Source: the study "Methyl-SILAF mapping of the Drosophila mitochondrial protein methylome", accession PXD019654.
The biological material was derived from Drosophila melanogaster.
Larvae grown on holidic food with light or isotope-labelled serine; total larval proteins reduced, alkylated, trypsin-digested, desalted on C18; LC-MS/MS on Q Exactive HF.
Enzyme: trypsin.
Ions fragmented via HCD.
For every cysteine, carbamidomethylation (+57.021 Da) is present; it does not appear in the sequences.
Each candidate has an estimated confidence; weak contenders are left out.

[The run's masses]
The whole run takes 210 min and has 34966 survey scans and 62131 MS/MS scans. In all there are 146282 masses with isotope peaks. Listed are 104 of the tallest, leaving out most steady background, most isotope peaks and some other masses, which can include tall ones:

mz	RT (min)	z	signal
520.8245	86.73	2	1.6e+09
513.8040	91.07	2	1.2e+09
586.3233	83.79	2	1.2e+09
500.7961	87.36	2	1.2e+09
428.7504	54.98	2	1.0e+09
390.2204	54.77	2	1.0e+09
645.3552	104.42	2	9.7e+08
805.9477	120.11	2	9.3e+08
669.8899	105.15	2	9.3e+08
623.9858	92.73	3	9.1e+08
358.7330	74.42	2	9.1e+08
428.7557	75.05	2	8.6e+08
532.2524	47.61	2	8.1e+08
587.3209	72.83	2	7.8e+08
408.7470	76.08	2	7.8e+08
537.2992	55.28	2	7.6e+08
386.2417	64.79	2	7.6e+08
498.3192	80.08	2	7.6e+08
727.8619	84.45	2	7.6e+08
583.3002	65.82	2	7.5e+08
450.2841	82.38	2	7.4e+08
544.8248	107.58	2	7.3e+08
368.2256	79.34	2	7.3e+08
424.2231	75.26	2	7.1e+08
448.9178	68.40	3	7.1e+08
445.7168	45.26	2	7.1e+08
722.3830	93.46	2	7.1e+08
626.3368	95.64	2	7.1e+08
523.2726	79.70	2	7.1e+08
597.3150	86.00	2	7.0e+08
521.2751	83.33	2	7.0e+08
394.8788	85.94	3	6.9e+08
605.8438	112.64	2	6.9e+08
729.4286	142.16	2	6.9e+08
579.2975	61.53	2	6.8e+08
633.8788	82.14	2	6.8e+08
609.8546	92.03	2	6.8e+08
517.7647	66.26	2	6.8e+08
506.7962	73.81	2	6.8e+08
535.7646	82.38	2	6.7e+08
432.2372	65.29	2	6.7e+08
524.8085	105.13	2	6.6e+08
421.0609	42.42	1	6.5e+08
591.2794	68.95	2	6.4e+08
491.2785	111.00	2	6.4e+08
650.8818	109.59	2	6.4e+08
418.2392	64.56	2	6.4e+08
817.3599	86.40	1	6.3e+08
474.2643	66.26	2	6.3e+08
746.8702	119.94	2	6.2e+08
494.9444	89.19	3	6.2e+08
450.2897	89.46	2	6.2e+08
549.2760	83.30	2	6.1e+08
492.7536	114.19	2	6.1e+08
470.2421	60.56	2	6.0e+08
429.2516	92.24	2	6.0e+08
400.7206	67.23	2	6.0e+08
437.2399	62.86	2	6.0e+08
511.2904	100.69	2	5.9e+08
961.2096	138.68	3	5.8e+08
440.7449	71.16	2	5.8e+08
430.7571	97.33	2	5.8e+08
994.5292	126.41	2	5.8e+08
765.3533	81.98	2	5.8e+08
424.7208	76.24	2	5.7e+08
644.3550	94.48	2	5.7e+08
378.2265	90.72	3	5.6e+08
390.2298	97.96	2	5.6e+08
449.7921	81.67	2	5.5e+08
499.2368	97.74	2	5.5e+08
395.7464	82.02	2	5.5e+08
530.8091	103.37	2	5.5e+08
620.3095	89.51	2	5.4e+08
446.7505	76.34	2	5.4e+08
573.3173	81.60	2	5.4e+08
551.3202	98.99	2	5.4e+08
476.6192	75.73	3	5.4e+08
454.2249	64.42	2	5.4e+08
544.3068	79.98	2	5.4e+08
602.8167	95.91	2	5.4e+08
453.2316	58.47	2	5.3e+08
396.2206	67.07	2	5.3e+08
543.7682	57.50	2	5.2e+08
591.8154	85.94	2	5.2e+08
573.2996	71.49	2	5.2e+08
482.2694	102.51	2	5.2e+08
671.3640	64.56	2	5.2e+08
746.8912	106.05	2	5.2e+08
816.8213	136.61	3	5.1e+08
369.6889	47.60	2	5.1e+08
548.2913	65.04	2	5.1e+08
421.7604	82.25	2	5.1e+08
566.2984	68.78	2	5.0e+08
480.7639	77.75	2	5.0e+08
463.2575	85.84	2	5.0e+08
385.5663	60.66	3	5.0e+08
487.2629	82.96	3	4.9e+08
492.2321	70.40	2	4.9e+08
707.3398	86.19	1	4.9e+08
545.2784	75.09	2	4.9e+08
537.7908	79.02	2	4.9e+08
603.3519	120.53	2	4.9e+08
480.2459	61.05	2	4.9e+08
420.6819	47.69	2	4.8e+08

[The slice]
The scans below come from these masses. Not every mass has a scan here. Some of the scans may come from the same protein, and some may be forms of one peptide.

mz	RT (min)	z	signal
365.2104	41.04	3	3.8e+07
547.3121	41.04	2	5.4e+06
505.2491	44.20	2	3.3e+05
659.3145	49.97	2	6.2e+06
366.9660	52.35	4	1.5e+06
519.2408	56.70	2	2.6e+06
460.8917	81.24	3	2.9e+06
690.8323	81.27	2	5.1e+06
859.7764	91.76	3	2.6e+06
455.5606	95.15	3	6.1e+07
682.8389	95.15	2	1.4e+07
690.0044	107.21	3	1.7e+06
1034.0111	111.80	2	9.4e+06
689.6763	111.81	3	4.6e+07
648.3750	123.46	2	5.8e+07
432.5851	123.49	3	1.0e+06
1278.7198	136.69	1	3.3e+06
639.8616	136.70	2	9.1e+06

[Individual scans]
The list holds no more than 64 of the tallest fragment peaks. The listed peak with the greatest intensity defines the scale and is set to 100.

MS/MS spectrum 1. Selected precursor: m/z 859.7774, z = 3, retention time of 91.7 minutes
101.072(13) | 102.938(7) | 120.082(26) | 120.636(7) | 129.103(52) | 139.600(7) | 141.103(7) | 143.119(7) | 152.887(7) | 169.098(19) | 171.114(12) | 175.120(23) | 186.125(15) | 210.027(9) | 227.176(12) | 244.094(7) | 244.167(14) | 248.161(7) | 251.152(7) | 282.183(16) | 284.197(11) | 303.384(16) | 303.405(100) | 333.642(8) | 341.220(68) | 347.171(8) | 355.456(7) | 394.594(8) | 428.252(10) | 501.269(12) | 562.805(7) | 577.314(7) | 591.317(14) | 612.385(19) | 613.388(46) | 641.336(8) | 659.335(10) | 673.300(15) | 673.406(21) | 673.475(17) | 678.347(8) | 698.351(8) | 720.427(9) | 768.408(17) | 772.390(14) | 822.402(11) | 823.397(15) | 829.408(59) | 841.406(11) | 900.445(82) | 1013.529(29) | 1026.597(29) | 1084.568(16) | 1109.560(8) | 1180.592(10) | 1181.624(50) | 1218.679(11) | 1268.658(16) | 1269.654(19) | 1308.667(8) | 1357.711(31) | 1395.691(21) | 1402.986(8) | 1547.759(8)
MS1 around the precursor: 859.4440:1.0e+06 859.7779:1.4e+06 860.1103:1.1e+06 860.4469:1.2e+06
What each peak is: {"y10": 900.445, "y3": 341.220, "y9": 829.408, "y1-H2O": 129.103, "y13": 1181.624, "y11": 1013.529, "immonium F": 120.082, "b12": 1395.691, "y14 isotope": 1269.654, "y14": 1268.658, "int. PAI": 282.183, "y12": 1084.568, "y2": 244.167, "y8": 772.390, "y13++": 591.317, "immonium Q": 101.072, "y3++": 171.114, "y4": 428.252, "b10": 1180.592, "int. FAQ": 347.171, "b11": 1308.667, "b9": 1109.560, "b12++": 698.351}
Sequences that fit: {"KVKDTFQDFAQSPAIAGGAESSPPK isolated at M+1": "99%"}
From: MICOS complex subunit MIC13 homolog QIL1 (QIL1, Q9VVH3)

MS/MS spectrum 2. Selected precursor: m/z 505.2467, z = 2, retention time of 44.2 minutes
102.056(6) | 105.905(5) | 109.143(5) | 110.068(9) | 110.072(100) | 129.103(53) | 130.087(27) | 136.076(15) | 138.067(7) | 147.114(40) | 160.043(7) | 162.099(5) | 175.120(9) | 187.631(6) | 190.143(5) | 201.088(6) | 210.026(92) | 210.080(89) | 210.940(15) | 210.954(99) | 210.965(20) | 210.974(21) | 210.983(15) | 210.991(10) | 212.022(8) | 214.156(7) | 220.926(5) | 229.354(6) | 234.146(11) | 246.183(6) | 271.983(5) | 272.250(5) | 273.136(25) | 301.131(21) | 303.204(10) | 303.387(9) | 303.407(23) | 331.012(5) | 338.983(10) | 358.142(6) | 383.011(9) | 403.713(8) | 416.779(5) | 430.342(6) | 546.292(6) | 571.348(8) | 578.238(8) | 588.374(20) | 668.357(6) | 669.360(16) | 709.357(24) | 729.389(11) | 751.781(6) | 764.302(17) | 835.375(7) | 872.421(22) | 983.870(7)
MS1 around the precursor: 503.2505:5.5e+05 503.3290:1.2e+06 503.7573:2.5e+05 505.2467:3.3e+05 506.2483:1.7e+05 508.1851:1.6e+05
What each peak is: {"immonium H": 110.072, "y1-H2O": 129.103, "y1": 147.114, "y1-NH3": 130.087, "a2": 273.136, "y6": 709.357, "y7": 872.421, "b2": 301.131, "b6": 764.302, "immonium Y": 136.076, "y3": 303.204, "b4": 578.238, "immonium E": 102.056, "y5": 546.292, "y2": 246.183}
Sequences that fit: {"HYYNEGVK": "90%"}
From: MICOS complex subunit MIC13 homolog QIL1 (QIL1, Q9VVH3)

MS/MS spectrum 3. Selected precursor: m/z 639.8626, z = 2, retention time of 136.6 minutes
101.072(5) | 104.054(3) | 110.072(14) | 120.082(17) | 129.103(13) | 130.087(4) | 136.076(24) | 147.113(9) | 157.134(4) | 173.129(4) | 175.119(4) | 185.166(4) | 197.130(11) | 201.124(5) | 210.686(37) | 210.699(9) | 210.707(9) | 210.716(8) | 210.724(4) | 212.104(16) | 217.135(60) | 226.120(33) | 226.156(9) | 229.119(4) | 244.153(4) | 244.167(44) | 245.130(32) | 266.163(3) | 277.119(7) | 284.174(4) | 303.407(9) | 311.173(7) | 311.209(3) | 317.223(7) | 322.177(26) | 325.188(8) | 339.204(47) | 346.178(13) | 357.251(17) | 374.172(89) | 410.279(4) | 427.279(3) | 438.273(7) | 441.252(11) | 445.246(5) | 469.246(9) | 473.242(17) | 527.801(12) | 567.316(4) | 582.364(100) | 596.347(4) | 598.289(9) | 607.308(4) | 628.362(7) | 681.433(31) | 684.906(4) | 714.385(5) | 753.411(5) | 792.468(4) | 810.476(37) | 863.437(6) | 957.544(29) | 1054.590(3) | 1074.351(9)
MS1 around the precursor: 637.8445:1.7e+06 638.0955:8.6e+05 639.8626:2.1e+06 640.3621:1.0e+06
What each peak is: {"y5": 582.364, "int. PFE": 374.172, "int. PQL": 339.204, "y2": 244.167, "y7": 810.476, "y6": 681.433, "y8": 957.544, "b3": 322.177, "y3": 357.251, "int. PFEV": 473.242, "immonium F": 120.082, "y1-H2O": 129.103, "y9++": 527.801, "a2": 197.130, "a4": 441.252, "b4": 469.246, "b5": 598.289, "y2-H2O": 226.156, "y1": 147.113, "int. VPQ": 325.188, "int. VPQL": 438.273, "immonium Q": 101.072, "y1-NH3": 130.087, "y7-H2O": 792.468, "y9": 1054.590}
Sequences that fit: {"(-17.03)-QLPFEVPQLPK": "99%"}
From: MICOS complex subunit MIC13 homolog QIL1 (QIL1, Q9VVH3)

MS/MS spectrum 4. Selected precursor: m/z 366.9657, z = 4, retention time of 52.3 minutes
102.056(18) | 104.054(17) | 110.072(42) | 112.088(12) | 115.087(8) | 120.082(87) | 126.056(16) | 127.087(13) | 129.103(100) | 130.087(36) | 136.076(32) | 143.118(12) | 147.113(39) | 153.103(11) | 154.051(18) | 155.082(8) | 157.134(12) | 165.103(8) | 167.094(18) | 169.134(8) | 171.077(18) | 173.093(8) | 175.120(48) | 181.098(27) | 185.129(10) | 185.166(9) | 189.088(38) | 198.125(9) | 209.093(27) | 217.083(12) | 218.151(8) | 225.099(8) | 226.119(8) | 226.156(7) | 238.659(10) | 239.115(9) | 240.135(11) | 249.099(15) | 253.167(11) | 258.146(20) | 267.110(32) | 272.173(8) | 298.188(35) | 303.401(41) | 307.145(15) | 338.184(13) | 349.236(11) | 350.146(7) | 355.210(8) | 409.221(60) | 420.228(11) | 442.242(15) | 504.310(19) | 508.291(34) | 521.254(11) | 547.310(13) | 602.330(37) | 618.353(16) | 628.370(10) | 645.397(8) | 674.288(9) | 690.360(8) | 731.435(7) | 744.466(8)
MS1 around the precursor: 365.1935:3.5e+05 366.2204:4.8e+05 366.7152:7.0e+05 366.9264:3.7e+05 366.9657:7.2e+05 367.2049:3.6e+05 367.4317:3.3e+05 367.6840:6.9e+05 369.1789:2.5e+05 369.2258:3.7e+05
What each peak is: {"y1-H2O": 129.103, "immonium H": 110.072, "y1": 147.113, "a2": 189.088, "y1-NH3": 130.087, "y2-H2O": 258.146, "immonium E": 102.056, "immonium R-NH3": 112.088, "b2": 217.083, "y5-NH3": 628.370, "y5": 645.397, "y6": 744.466}
Sequences that fit: {"SELRPHVQKLEK isolated at M+1": "70%"}
From: MICOS complex subunit MIC13 homolog QIL1 (QIL1, Q9VVH3), if the peptide is right

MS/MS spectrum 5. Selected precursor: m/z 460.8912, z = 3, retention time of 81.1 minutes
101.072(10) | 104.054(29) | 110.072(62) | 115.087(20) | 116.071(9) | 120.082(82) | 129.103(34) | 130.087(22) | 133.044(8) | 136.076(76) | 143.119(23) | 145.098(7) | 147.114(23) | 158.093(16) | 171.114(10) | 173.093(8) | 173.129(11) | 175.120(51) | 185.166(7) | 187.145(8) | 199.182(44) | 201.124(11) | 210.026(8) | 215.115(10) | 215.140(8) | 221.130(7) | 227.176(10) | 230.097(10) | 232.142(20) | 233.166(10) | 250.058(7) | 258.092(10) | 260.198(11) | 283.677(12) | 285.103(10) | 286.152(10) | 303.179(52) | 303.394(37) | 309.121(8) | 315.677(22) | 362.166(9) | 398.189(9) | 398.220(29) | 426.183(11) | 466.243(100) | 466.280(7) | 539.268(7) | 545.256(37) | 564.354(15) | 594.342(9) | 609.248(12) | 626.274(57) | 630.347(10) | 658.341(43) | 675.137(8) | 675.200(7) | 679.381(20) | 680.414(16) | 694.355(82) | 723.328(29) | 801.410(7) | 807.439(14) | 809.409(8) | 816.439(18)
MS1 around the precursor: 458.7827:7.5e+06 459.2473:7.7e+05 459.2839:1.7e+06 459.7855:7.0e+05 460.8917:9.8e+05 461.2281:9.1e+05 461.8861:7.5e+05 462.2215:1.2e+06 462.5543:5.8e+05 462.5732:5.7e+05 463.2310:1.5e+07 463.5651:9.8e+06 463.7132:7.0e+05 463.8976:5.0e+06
What each peak is: {"y4": 466.243, "immonium F": 120.082, "immonium Y": 136.076, "immonium H": 110.072, "y5": 626.274, "y3": 303.179, "y1": 175.120, "b5": 658.341, "b4": 545.256, "immonium M": 104.054, "y6": 723.328, "b3": 398.220, "y2": 232.142, "y1-NH3": 158.093, "y5-NH3": 609.248, "y2-NH3": 215.115, "y3-NH3": 286.152, "a5": 630.347, "a2": 233.166, "int. PC": 258.092, "int. HM(+15.99)": 285.103, "int. PC-CO": 230.097, "b5-CH4SO": 594.342, "y6++": 362.166, "int. IHM(+15.99)": 398.189, "immonium C(cam)": 133.044}
Sequences that fit: {"FIHM(+15.99)LPCYAGR": "99%"}
From: MICOS complex subunit MIC13 homolog QIL1 (QIL1, Q9VVH3)

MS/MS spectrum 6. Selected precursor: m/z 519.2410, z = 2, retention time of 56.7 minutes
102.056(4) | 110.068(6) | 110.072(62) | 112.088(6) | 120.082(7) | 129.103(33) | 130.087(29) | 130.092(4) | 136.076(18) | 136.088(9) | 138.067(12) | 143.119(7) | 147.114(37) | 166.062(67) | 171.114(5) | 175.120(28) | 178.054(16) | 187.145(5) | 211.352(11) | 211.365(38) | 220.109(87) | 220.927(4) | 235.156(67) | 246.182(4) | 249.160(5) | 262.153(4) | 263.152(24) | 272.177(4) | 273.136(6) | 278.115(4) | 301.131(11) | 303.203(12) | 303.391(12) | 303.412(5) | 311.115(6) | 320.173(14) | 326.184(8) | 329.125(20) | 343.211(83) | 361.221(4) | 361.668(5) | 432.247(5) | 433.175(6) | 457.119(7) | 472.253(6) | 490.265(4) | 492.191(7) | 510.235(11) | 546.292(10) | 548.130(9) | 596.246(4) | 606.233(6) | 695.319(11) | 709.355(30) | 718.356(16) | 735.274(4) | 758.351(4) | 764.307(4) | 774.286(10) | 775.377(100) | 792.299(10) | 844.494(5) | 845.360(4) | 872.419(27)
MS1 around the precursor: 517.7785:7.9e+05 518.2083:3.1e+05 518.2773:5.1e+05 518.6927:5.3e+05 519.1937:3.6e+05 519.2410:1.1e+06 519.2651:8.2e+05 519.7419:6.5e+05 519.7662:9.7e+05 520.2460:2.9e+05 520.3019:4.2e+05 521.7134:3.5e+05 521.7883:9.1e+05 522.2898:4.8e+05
Relative to scan 2, the neutral mass is about 27.99 Da heavier. The peaks in common include that scan's y1, y2, y3, y5, y6 and y7. Shifted by that mass: that scan's b2 to 329.125, b4 to 606.233, b6 to 792.299.
What each peak is: {"b1": 166.062, "immonium H": 110.072, "y1": 147.114, "y1-H2O": 129.103, "y6": 709.355, "y1-NH3": 130.087, "y7": 872.419, "b2": 329.125, "immonium Y": 136.076, "y3": 303.203, "a1": 138.067, "a2": 301.131, "p-H2O++": 510.235, "y5": 546.292, "b6-H2O": 774.286, "b6": 792.299, "b3": 492.191, "b4": 606.233, "b2-H2O": 311.115, "y4": 432.247, "immonium E": 102.056, "b5": 735.274, "y2": 246.182, "a6": 764.307}
Sequences that fit: {"(+27.99)-HYYNEGVK": "90%"}
From: MICOS complex subunit MIC13 homolog QIL1 (QIL1, Q9VVH3)

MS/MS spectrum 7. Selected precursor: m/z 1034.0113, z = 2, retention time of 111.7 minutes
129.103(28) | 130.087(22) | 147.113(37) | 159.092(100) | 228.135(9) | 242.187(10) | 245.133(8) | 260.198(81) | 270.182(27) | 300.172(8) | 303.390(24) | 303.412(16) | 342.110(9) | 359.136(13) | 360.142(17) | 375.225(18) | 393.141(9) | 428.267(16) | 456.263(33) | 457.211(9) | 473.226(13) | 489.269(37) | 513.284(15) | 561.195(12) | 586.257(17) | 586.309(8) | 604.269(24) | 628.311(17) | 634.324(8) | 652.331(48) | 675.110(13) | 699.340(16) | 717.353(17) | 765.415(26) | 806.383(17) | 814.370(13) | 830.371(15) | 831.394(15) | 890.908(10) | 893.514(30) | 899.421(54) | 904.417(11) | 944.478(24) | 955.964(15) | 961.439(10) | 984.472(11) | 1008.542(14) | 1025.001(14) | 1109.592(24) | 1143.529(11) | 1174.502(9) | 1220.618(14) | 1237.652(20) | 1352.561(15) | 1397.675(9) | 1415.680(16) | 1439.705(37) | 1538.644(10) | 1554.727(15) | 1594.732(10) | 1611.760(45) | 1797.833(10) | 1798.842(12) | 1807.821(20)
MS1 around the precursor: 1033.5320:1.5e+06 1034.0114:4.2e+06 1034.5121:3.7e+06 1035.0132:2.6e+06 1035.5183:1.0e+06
What each peak is: {"immonium W": 159.092, "y2": 260.198, "y15++": 899.421, "y5": 652.331, "y14": 1611.760, "y1": 147.113, "y12": 1439.705, "y4": 489.269, "b4": 456.263, "y7": 893.514, "a2": 129.103, "b3": 270.182, "y6": 765.415, "y9": 1109.592, "y1-NH3": 130.087, "y10": 1237.652, "b16": 1807.821, "y3": 375.225, "b6": 628.311, "y14++": 806.383, "a4": 428.267, "b13-H2O++": 699.340, "b13": 1415.680, "y16++": 955.964, "y13": 1554.727, "b5": 513.284, "b8": 830.371, "y10-NH3": 1220.618, "p-H2O++": 1025.001, "y8": 1008.542, "int. WGD": 359.136, "y15 isotope": 1798.842, "y17++": 984.472, "b16++": 904.417, "a3": 242.187, "y14-NH3": 1594.732, "y15": 1797.833, "y15-NH3++": 890.908, "b11": 1174.502, "int. YND": 393.141, "b13-H2O": 1397.675, "int. IW": 300.172, "y5-H2O": 634.324}
Sequences that fit: {"VGIWGDSDQTDKLYNDIK": "99%"}
From: MICOS complex subunit MIC13 homolog QIL1 (QIL1, Q9VVH3)

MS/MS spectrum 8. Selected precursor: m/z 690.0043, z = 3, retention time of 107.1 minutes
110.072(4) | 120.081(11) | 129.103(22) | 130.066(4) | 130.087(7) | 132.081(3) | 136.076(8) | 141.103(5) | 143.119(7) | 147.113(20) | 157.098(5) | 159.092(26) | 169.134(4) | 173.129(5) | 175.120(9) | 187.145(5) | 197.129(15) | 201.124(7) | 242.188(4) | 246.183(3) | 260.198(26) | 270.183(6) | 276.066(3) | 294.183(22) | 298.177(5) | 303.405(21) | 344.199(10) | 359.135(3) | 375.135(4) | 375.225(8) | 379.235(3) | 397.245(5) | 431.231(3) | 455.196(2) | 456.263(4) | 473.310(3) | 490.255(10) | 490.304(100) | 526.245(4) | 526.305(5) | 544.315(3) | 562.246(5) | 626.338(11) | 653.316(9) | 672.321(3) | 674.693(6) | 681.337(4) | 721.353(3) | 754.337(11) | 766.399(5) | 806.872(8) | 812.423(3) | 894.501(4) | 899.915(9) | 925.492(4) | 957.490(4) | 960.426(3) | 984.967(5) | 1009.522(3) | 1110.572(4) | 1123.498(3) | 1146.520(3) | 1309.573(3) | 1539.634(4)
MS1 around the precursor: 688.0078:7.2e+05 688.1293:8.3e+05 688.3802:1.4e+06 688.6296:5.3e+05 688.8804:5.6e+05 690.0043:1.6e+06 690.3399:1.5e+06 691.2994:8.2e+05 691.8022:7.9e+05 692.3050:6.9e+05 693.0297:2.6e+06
Relative to scan 7, this peptide measures about 0.98 Da heavier. Shared peaks include scan 7's b3, b4, y1, y2 and y3. Shifted by that mass: scan 7's y4 to 490.255, y5 to 653.316, y6 to 766.399, y7 to 894.501, y8 to 1009.522.
What each peak is: {"immonium W": 159.092, "y2": 260.198, "a2": 129.103, "y1": 147.113, "y4": 490.255, "y15++": 899.915, "y5": 653.316, "y3": 375.225, "immonium Y": 136.076, "y14++": 806.872, "y1-NH3": 130.087, "b3": 270.183, "y6": 766.399, "b2": 157.098, "y17++": 984.967, "y9": 1110.572, "y7": 894.501, "b4": 456.263, "a3": 242.188, "y8": 1009.522, "int. WGD": 359.135}
Sequences that fit: {"VGIWGDSDQTDKLYN(+0.98)DIK": "99%"}
From: MICOS complex subunit MIC13 homolog QIL1 (QIL1, Q9VVH3)

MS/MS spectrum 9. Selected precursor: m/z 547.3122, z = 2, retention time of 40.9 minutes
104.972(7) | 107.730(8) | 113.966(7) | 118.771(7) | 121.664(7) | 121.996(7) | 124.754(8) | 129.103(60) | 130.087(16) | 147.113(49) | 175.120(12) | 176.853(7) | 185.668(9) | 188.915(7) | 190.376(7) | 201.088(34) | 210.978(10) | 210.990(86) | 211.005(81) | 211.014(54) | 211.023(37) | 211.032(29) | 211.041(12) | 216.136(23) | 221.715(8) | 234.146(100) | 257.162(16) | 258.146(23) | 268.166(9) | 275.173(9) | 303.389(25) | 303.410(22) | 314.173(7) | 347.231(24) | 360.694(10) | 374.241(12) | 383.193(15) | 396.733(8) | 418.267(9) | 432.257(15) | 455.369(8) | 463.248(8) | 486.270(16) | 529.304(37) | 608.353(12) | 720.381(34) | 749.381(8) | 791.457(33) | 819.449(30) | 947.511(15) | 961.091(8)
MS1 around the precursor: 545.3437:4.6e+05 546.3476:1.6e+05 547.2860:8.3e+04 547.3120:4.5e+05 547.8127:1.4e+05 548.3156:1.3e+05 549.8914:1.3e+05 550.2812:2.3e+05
What each peak is: {"y1-H2O": 129.103, "y1": 147.113, "b6": 720.381, "a7": 791.457, "b7": 819.449, "y2-NH3": 258.146, "y1-NH3": 130.087, "y2-H2O": 257.162, "b4": 486.270, "b8": 947.511, "y5": 608.353, "y3": 374.241, "b6++": 360.694, "y2": 275.173}
Sequences that fit: {"SELRPHVQK": "95%"}
From: MICOS complex subunit MIC13 homolog QIL1 (QIL1, Q9VVH3)

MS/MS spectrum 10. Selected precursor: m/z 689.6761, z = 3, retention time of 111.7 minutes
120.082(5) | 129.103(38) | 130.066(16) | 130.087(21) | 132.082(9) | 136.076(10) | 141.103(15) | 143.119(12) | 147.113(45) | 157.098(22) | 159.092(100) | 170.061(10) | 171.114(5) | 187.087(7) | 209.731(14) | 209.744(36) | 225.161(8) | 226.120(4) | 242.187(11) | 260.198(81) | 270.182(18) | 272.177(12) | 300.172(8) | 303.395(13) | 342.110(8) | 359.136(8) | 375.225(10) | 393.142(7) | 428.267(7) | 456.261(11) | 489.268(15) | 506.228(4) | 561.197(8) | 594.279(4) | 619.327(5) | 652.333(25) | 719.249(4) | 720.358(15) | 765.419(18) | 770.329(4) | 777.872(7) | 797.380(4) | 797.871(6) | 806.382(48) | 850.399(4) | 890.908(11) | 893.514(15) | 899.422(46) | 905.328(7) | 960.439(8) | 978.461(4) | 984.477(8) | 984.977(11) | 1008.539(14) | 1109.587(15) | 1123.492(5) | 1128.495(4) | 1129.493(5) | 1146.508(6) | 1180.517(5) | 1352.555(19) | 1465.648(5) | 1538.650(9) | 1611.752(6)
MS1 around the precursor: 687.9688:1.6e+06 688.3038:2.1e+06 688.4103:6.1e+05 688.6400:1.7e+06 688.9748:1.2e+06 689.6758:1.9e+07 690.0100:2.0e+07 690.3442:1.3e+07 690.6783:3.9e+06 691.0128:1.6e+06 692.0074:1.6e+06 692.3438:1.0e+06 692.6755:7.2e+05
The same neutral mass as scan 7, at another charge and at about the same time. The peaks in common include scan 7's y6, y7, y8, y9, y14, y14++, y15++ and y17++.
What each peak is: {"immonium W": 159.092, "y2": 260.198, "y14++": 806.382, "y15++": 899.422, "y1": 147.113, "a2": 129.103, "y5": 652.333, "b2": 157.098, "y1-NH3": 130.087, "b3": 270.182, "y6": 765.419, "y9": 1109.587, "y12++": 720.358, "y4": 489.268, "y7": 893.514, "y8": 1008.539, "int. IW-CO": 272.177, "int. GI-CO": 143.119, "y15-NH3++": 890.908, "y17++ isotope": 984.977, "b4": 456.261, "a3": 242.187, "immonium Y": 136.076, "y3": 375.225, "y17++": 984.477, "int. WGD": 359.136, "int. IW": 300.172, "y13++": 777.872, "a4": 428.267, "int. YND": 393.142, "y14": 1611.752, "y14-NH3++": 797.871, "int. GI": 171.114, "y10++": 619.327, "y14-H2O++": 797.380, "int. LYND": 506.228}
Sequences that fit: {"VGIWGDSDQTDKLYNDIK": "99%"}
From: MICOS complex subunit MIC13 homolog QIL1 (QIL1, Q9VVH3)

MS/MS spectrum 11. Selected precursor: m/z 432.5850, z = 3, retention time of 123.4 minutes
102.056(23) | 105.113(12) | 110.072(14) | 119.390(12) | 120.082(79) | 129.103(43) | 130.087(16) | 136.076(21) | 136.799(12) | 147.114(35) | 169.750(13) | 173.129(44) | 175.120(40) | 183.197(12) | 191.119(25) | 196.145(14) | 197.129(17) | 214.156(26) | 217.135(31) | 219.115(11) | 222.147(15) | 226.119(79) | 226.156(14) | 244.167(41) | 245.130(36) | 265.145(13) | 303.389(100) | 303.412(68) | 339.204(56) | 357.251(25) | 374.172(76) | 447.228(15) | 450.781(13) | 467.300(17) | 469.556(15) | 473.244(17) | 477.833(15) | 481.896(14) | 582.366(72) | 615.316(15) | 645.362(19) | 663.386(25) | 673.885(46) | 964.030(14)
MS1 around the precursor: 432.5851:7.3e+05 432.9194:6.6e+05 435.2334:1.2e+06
Compared with scan 3, this peptide measures about 17.02 Da heavier. The peaks in common include scan 3's y1, y2, y3 and y5. Moved by the same mass: that scan's b3 to 339.204, b5 to 615.316.
What each peak is: {"immonium F": 120.082, "int. PFE": 374.172, "y5": 582.366, "b3": 339.204, "y1-H2O": 129.103, "y2": 244.167, "y1": 147.114, "a2": 214.156, "y3": 357.251, "immonium E": 102.056, "y4-H2O": 467.300, "int. PFEV": 473.244, "y1-NH3": 130.087, "b5": 615.316, "y2-H2O": 226.156}
Sequences that fit: {"QLPFEVPQLPK": "98%"}
From: MICOS complex subunit MIC13 homolog QIL1 (QIL1, Q9VVH3)

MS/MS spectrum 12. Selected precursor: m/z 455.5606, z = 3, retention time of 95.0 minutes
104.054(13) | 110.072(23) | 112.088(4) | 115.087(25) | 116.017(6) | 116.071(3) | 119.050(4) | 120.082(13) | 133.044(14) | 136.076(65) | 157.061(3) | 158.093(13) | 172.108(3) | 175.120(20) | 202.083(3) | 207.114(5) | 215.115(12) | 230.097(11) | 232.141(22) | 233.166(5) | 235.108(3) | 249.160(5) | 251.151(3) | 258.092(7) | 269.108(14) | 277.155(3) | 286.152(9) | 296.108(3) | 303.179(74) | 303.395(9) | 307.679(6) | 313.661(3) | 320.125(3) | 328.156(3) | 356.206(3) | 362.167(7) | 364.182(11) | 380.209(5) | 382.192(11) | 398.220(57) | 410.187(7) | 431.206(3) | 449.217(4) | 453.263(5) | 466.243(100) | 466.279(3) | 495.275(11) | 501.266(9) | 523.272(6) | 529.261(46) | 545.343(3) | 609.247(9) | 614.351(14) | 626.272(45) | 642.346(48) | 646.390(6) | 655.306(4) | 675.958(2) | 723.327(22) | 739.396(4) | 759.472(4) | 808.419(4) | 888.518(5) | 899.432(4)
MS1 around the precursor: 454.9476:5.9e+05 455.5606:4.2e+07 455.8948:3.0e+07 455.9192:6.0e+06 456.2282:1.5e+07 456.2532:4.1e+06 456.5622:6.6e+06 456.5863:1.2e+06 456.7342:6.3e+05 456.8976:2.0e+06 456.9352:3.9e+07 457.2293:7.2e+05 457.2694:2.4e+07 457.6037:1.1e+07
Against scan 5, the neutral mass is about 15.99 Da lighter. Shared peaks include that scan's b3, y1, y2, y3, y4, y5, y6 and y6++. Shifted by that mass: that scan's b4 to 529.261, b5 to 642.346.
What each peak is: {"y4": 466.243, "y3": 303.179, "immonium Y": 136.076, "b3": 398.220, "b5": 642.346, "b4": 529.261, "y5": 626.272, "immonium H": 110.072, "y6": 723.327, "y2": 232.141, "y1": 175.120, "immonium C(cam)": 133.044, "a5": 614.351, "int. HM": 269.108, "y1-NH3": 158.093, "immonium F": 120.082, "immonium M": 104.054, "y2-NH3": 215.115, "int. IHML": 495.275, "int. IHM": 382.192, "int. PC-CO": 230.097, "a4": 501.266, "y3-NH3": 286.152, "y5-NH3": 609.247, "int. PC": 258.092, "y6++": 362.167, "b3-H2O": 380.209, "a2": 233.166, "int. YA-CO": 207.114, "b7": 899.432, "immonium R-NH3": 112.088, "y4-NH3": 449.217, "b6": 739.396, "int. YA": 235.108, "int. IH": 251.151}
Sequences that fit: {"FIHMLPCYAGR": "99%"}
From: MICOS complex subunit MIC13 homolog QIL1 (QIL1, Q9VVH3)

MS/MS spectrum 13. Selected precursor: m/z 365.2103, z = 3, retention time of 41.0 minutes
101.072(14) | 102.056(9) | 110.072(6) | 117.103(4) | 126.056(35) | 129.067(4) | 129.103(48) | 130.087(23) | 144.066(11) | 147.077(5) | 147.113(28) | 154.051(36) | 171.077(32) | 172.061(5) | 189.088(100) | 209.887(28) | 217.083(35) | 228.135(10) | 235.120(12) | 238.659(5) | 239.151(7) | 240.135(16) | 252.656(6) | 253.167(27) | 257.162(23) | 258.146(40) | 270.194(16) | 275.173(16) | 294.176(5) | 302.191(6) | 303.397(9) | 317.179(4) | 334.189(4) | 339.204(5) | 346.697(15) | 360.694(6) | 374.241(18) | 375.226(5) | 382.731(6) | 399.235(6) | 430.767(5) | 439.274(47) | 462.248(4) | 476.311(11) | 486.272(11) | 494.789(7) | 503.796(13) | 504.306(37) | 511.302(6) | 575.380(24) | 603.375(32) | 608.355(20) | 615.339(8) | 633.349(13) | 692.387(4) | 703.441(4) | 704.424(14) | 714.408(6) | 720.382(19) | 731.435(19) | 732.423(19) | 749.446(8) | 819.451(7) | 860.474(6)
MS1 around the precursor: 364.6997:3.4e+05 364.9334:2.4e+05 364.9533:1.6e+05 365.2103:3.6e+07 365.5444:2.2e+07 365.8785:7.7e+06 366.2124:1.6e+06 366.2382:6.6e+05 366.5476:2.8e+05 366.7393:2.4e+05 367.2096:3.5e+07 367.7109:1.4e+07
The same neutral mass as scan 9, in a different charge state and at about the same time. Recurring here: scan 9's b4, b6, b6++, b7, y1, y2, y3 and y5.
What each peak is: {"a2": 189.088, "y1-H2O": 129.103, "y7++": 439.274, "y2-NH3": 258.146, "int. LRPH": 504.306, "b2": 217.083, "y1": 147.113, "y2-H2O": 257.162, "y1-NH3": 130.087, "y5": 608.355, "b6": 720.382, "y3": 374.241, "y2": 275.173, "int. LR": 270.194, "immonium Q": 101.072, "y8++": 503.796, "int. PH": 235.120, "b4": 486.272, "int. VQ": 228.135, "immonium E": 102.056, "y8-H2O++": 494.789, "b7": 819.451, "int. ELR": 399.235, "b6++": 360.694, "immonium H": 110.072, "y6++": 382.731, "y4": 511.302, "int. PHV": 334.189, "a6": 692.387, "int. PHVQ": 462.248}
Sequences that fit: {"SELRPHVQK": "99%"}
From: MICOS complex subunit MIC13 homolog QIL1 (QIL1, Q9VVH3)

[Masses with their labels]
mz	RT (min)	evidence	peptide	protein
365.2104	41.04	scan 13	SELRPHVQK	QIL1
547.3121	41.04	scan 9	SELRPHVQK	QIL1
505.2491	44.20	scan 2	HYYNEGVK	QIL1
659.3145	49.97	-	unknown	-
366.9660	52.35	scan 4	SELRPHVQKLEK isolated at M+1 (uncertain)	QIL1, if the peptide is right
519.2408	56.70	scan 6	(+27.99)-HYYNEGVK	QIL1
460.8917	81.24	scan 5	FIHM(+15.99)LPCYAGR	QIL1
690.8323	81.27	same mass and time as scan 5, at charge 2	FIHM(+15.99)LPCYAGR	QIL1
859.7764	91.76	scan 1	KVKDTFQDFAQSPAIAGGAESSPPK isolated at M+1	QIL1
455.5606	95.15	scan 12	FIHMLPCYAGR	QIL1
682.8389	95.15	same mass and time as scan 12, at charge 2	FIHMLPCYAGR	QIL1
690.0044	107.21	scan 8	VGIWGDSDQTDKLYN(+0.98)DIK	QIL1
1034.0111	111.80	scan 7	VGIWGDSDQTDKLYNDIK	QIL1
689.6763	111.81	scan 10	VGIWGDSDQTDKLYNDIK	QIL1
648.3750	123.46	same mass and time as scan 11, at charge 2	QLPFEVPQLPK	QIL1
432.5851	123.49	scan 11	QLPFEVPQLPK	QIL1
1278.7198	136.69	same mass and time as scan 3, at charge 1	(-17.03)-QLPFEVPQLPK	QIL1
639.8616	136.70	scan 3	(-17.03)-QLPFEVPQLPK	QIL1

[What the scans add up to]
- Scans 1, 2, 3, 5, 6, 7, 8, 9, 10, 11, 12 and 13: 6 peptides of MICOS complex subunit MIC13 homolog QIL1 (QIL1, Q9VVH3). These scans cover residues 22-48, 52-62, 72-79, 84-94 and 98-122 of its 122 residues. Scan 4 may belong here too.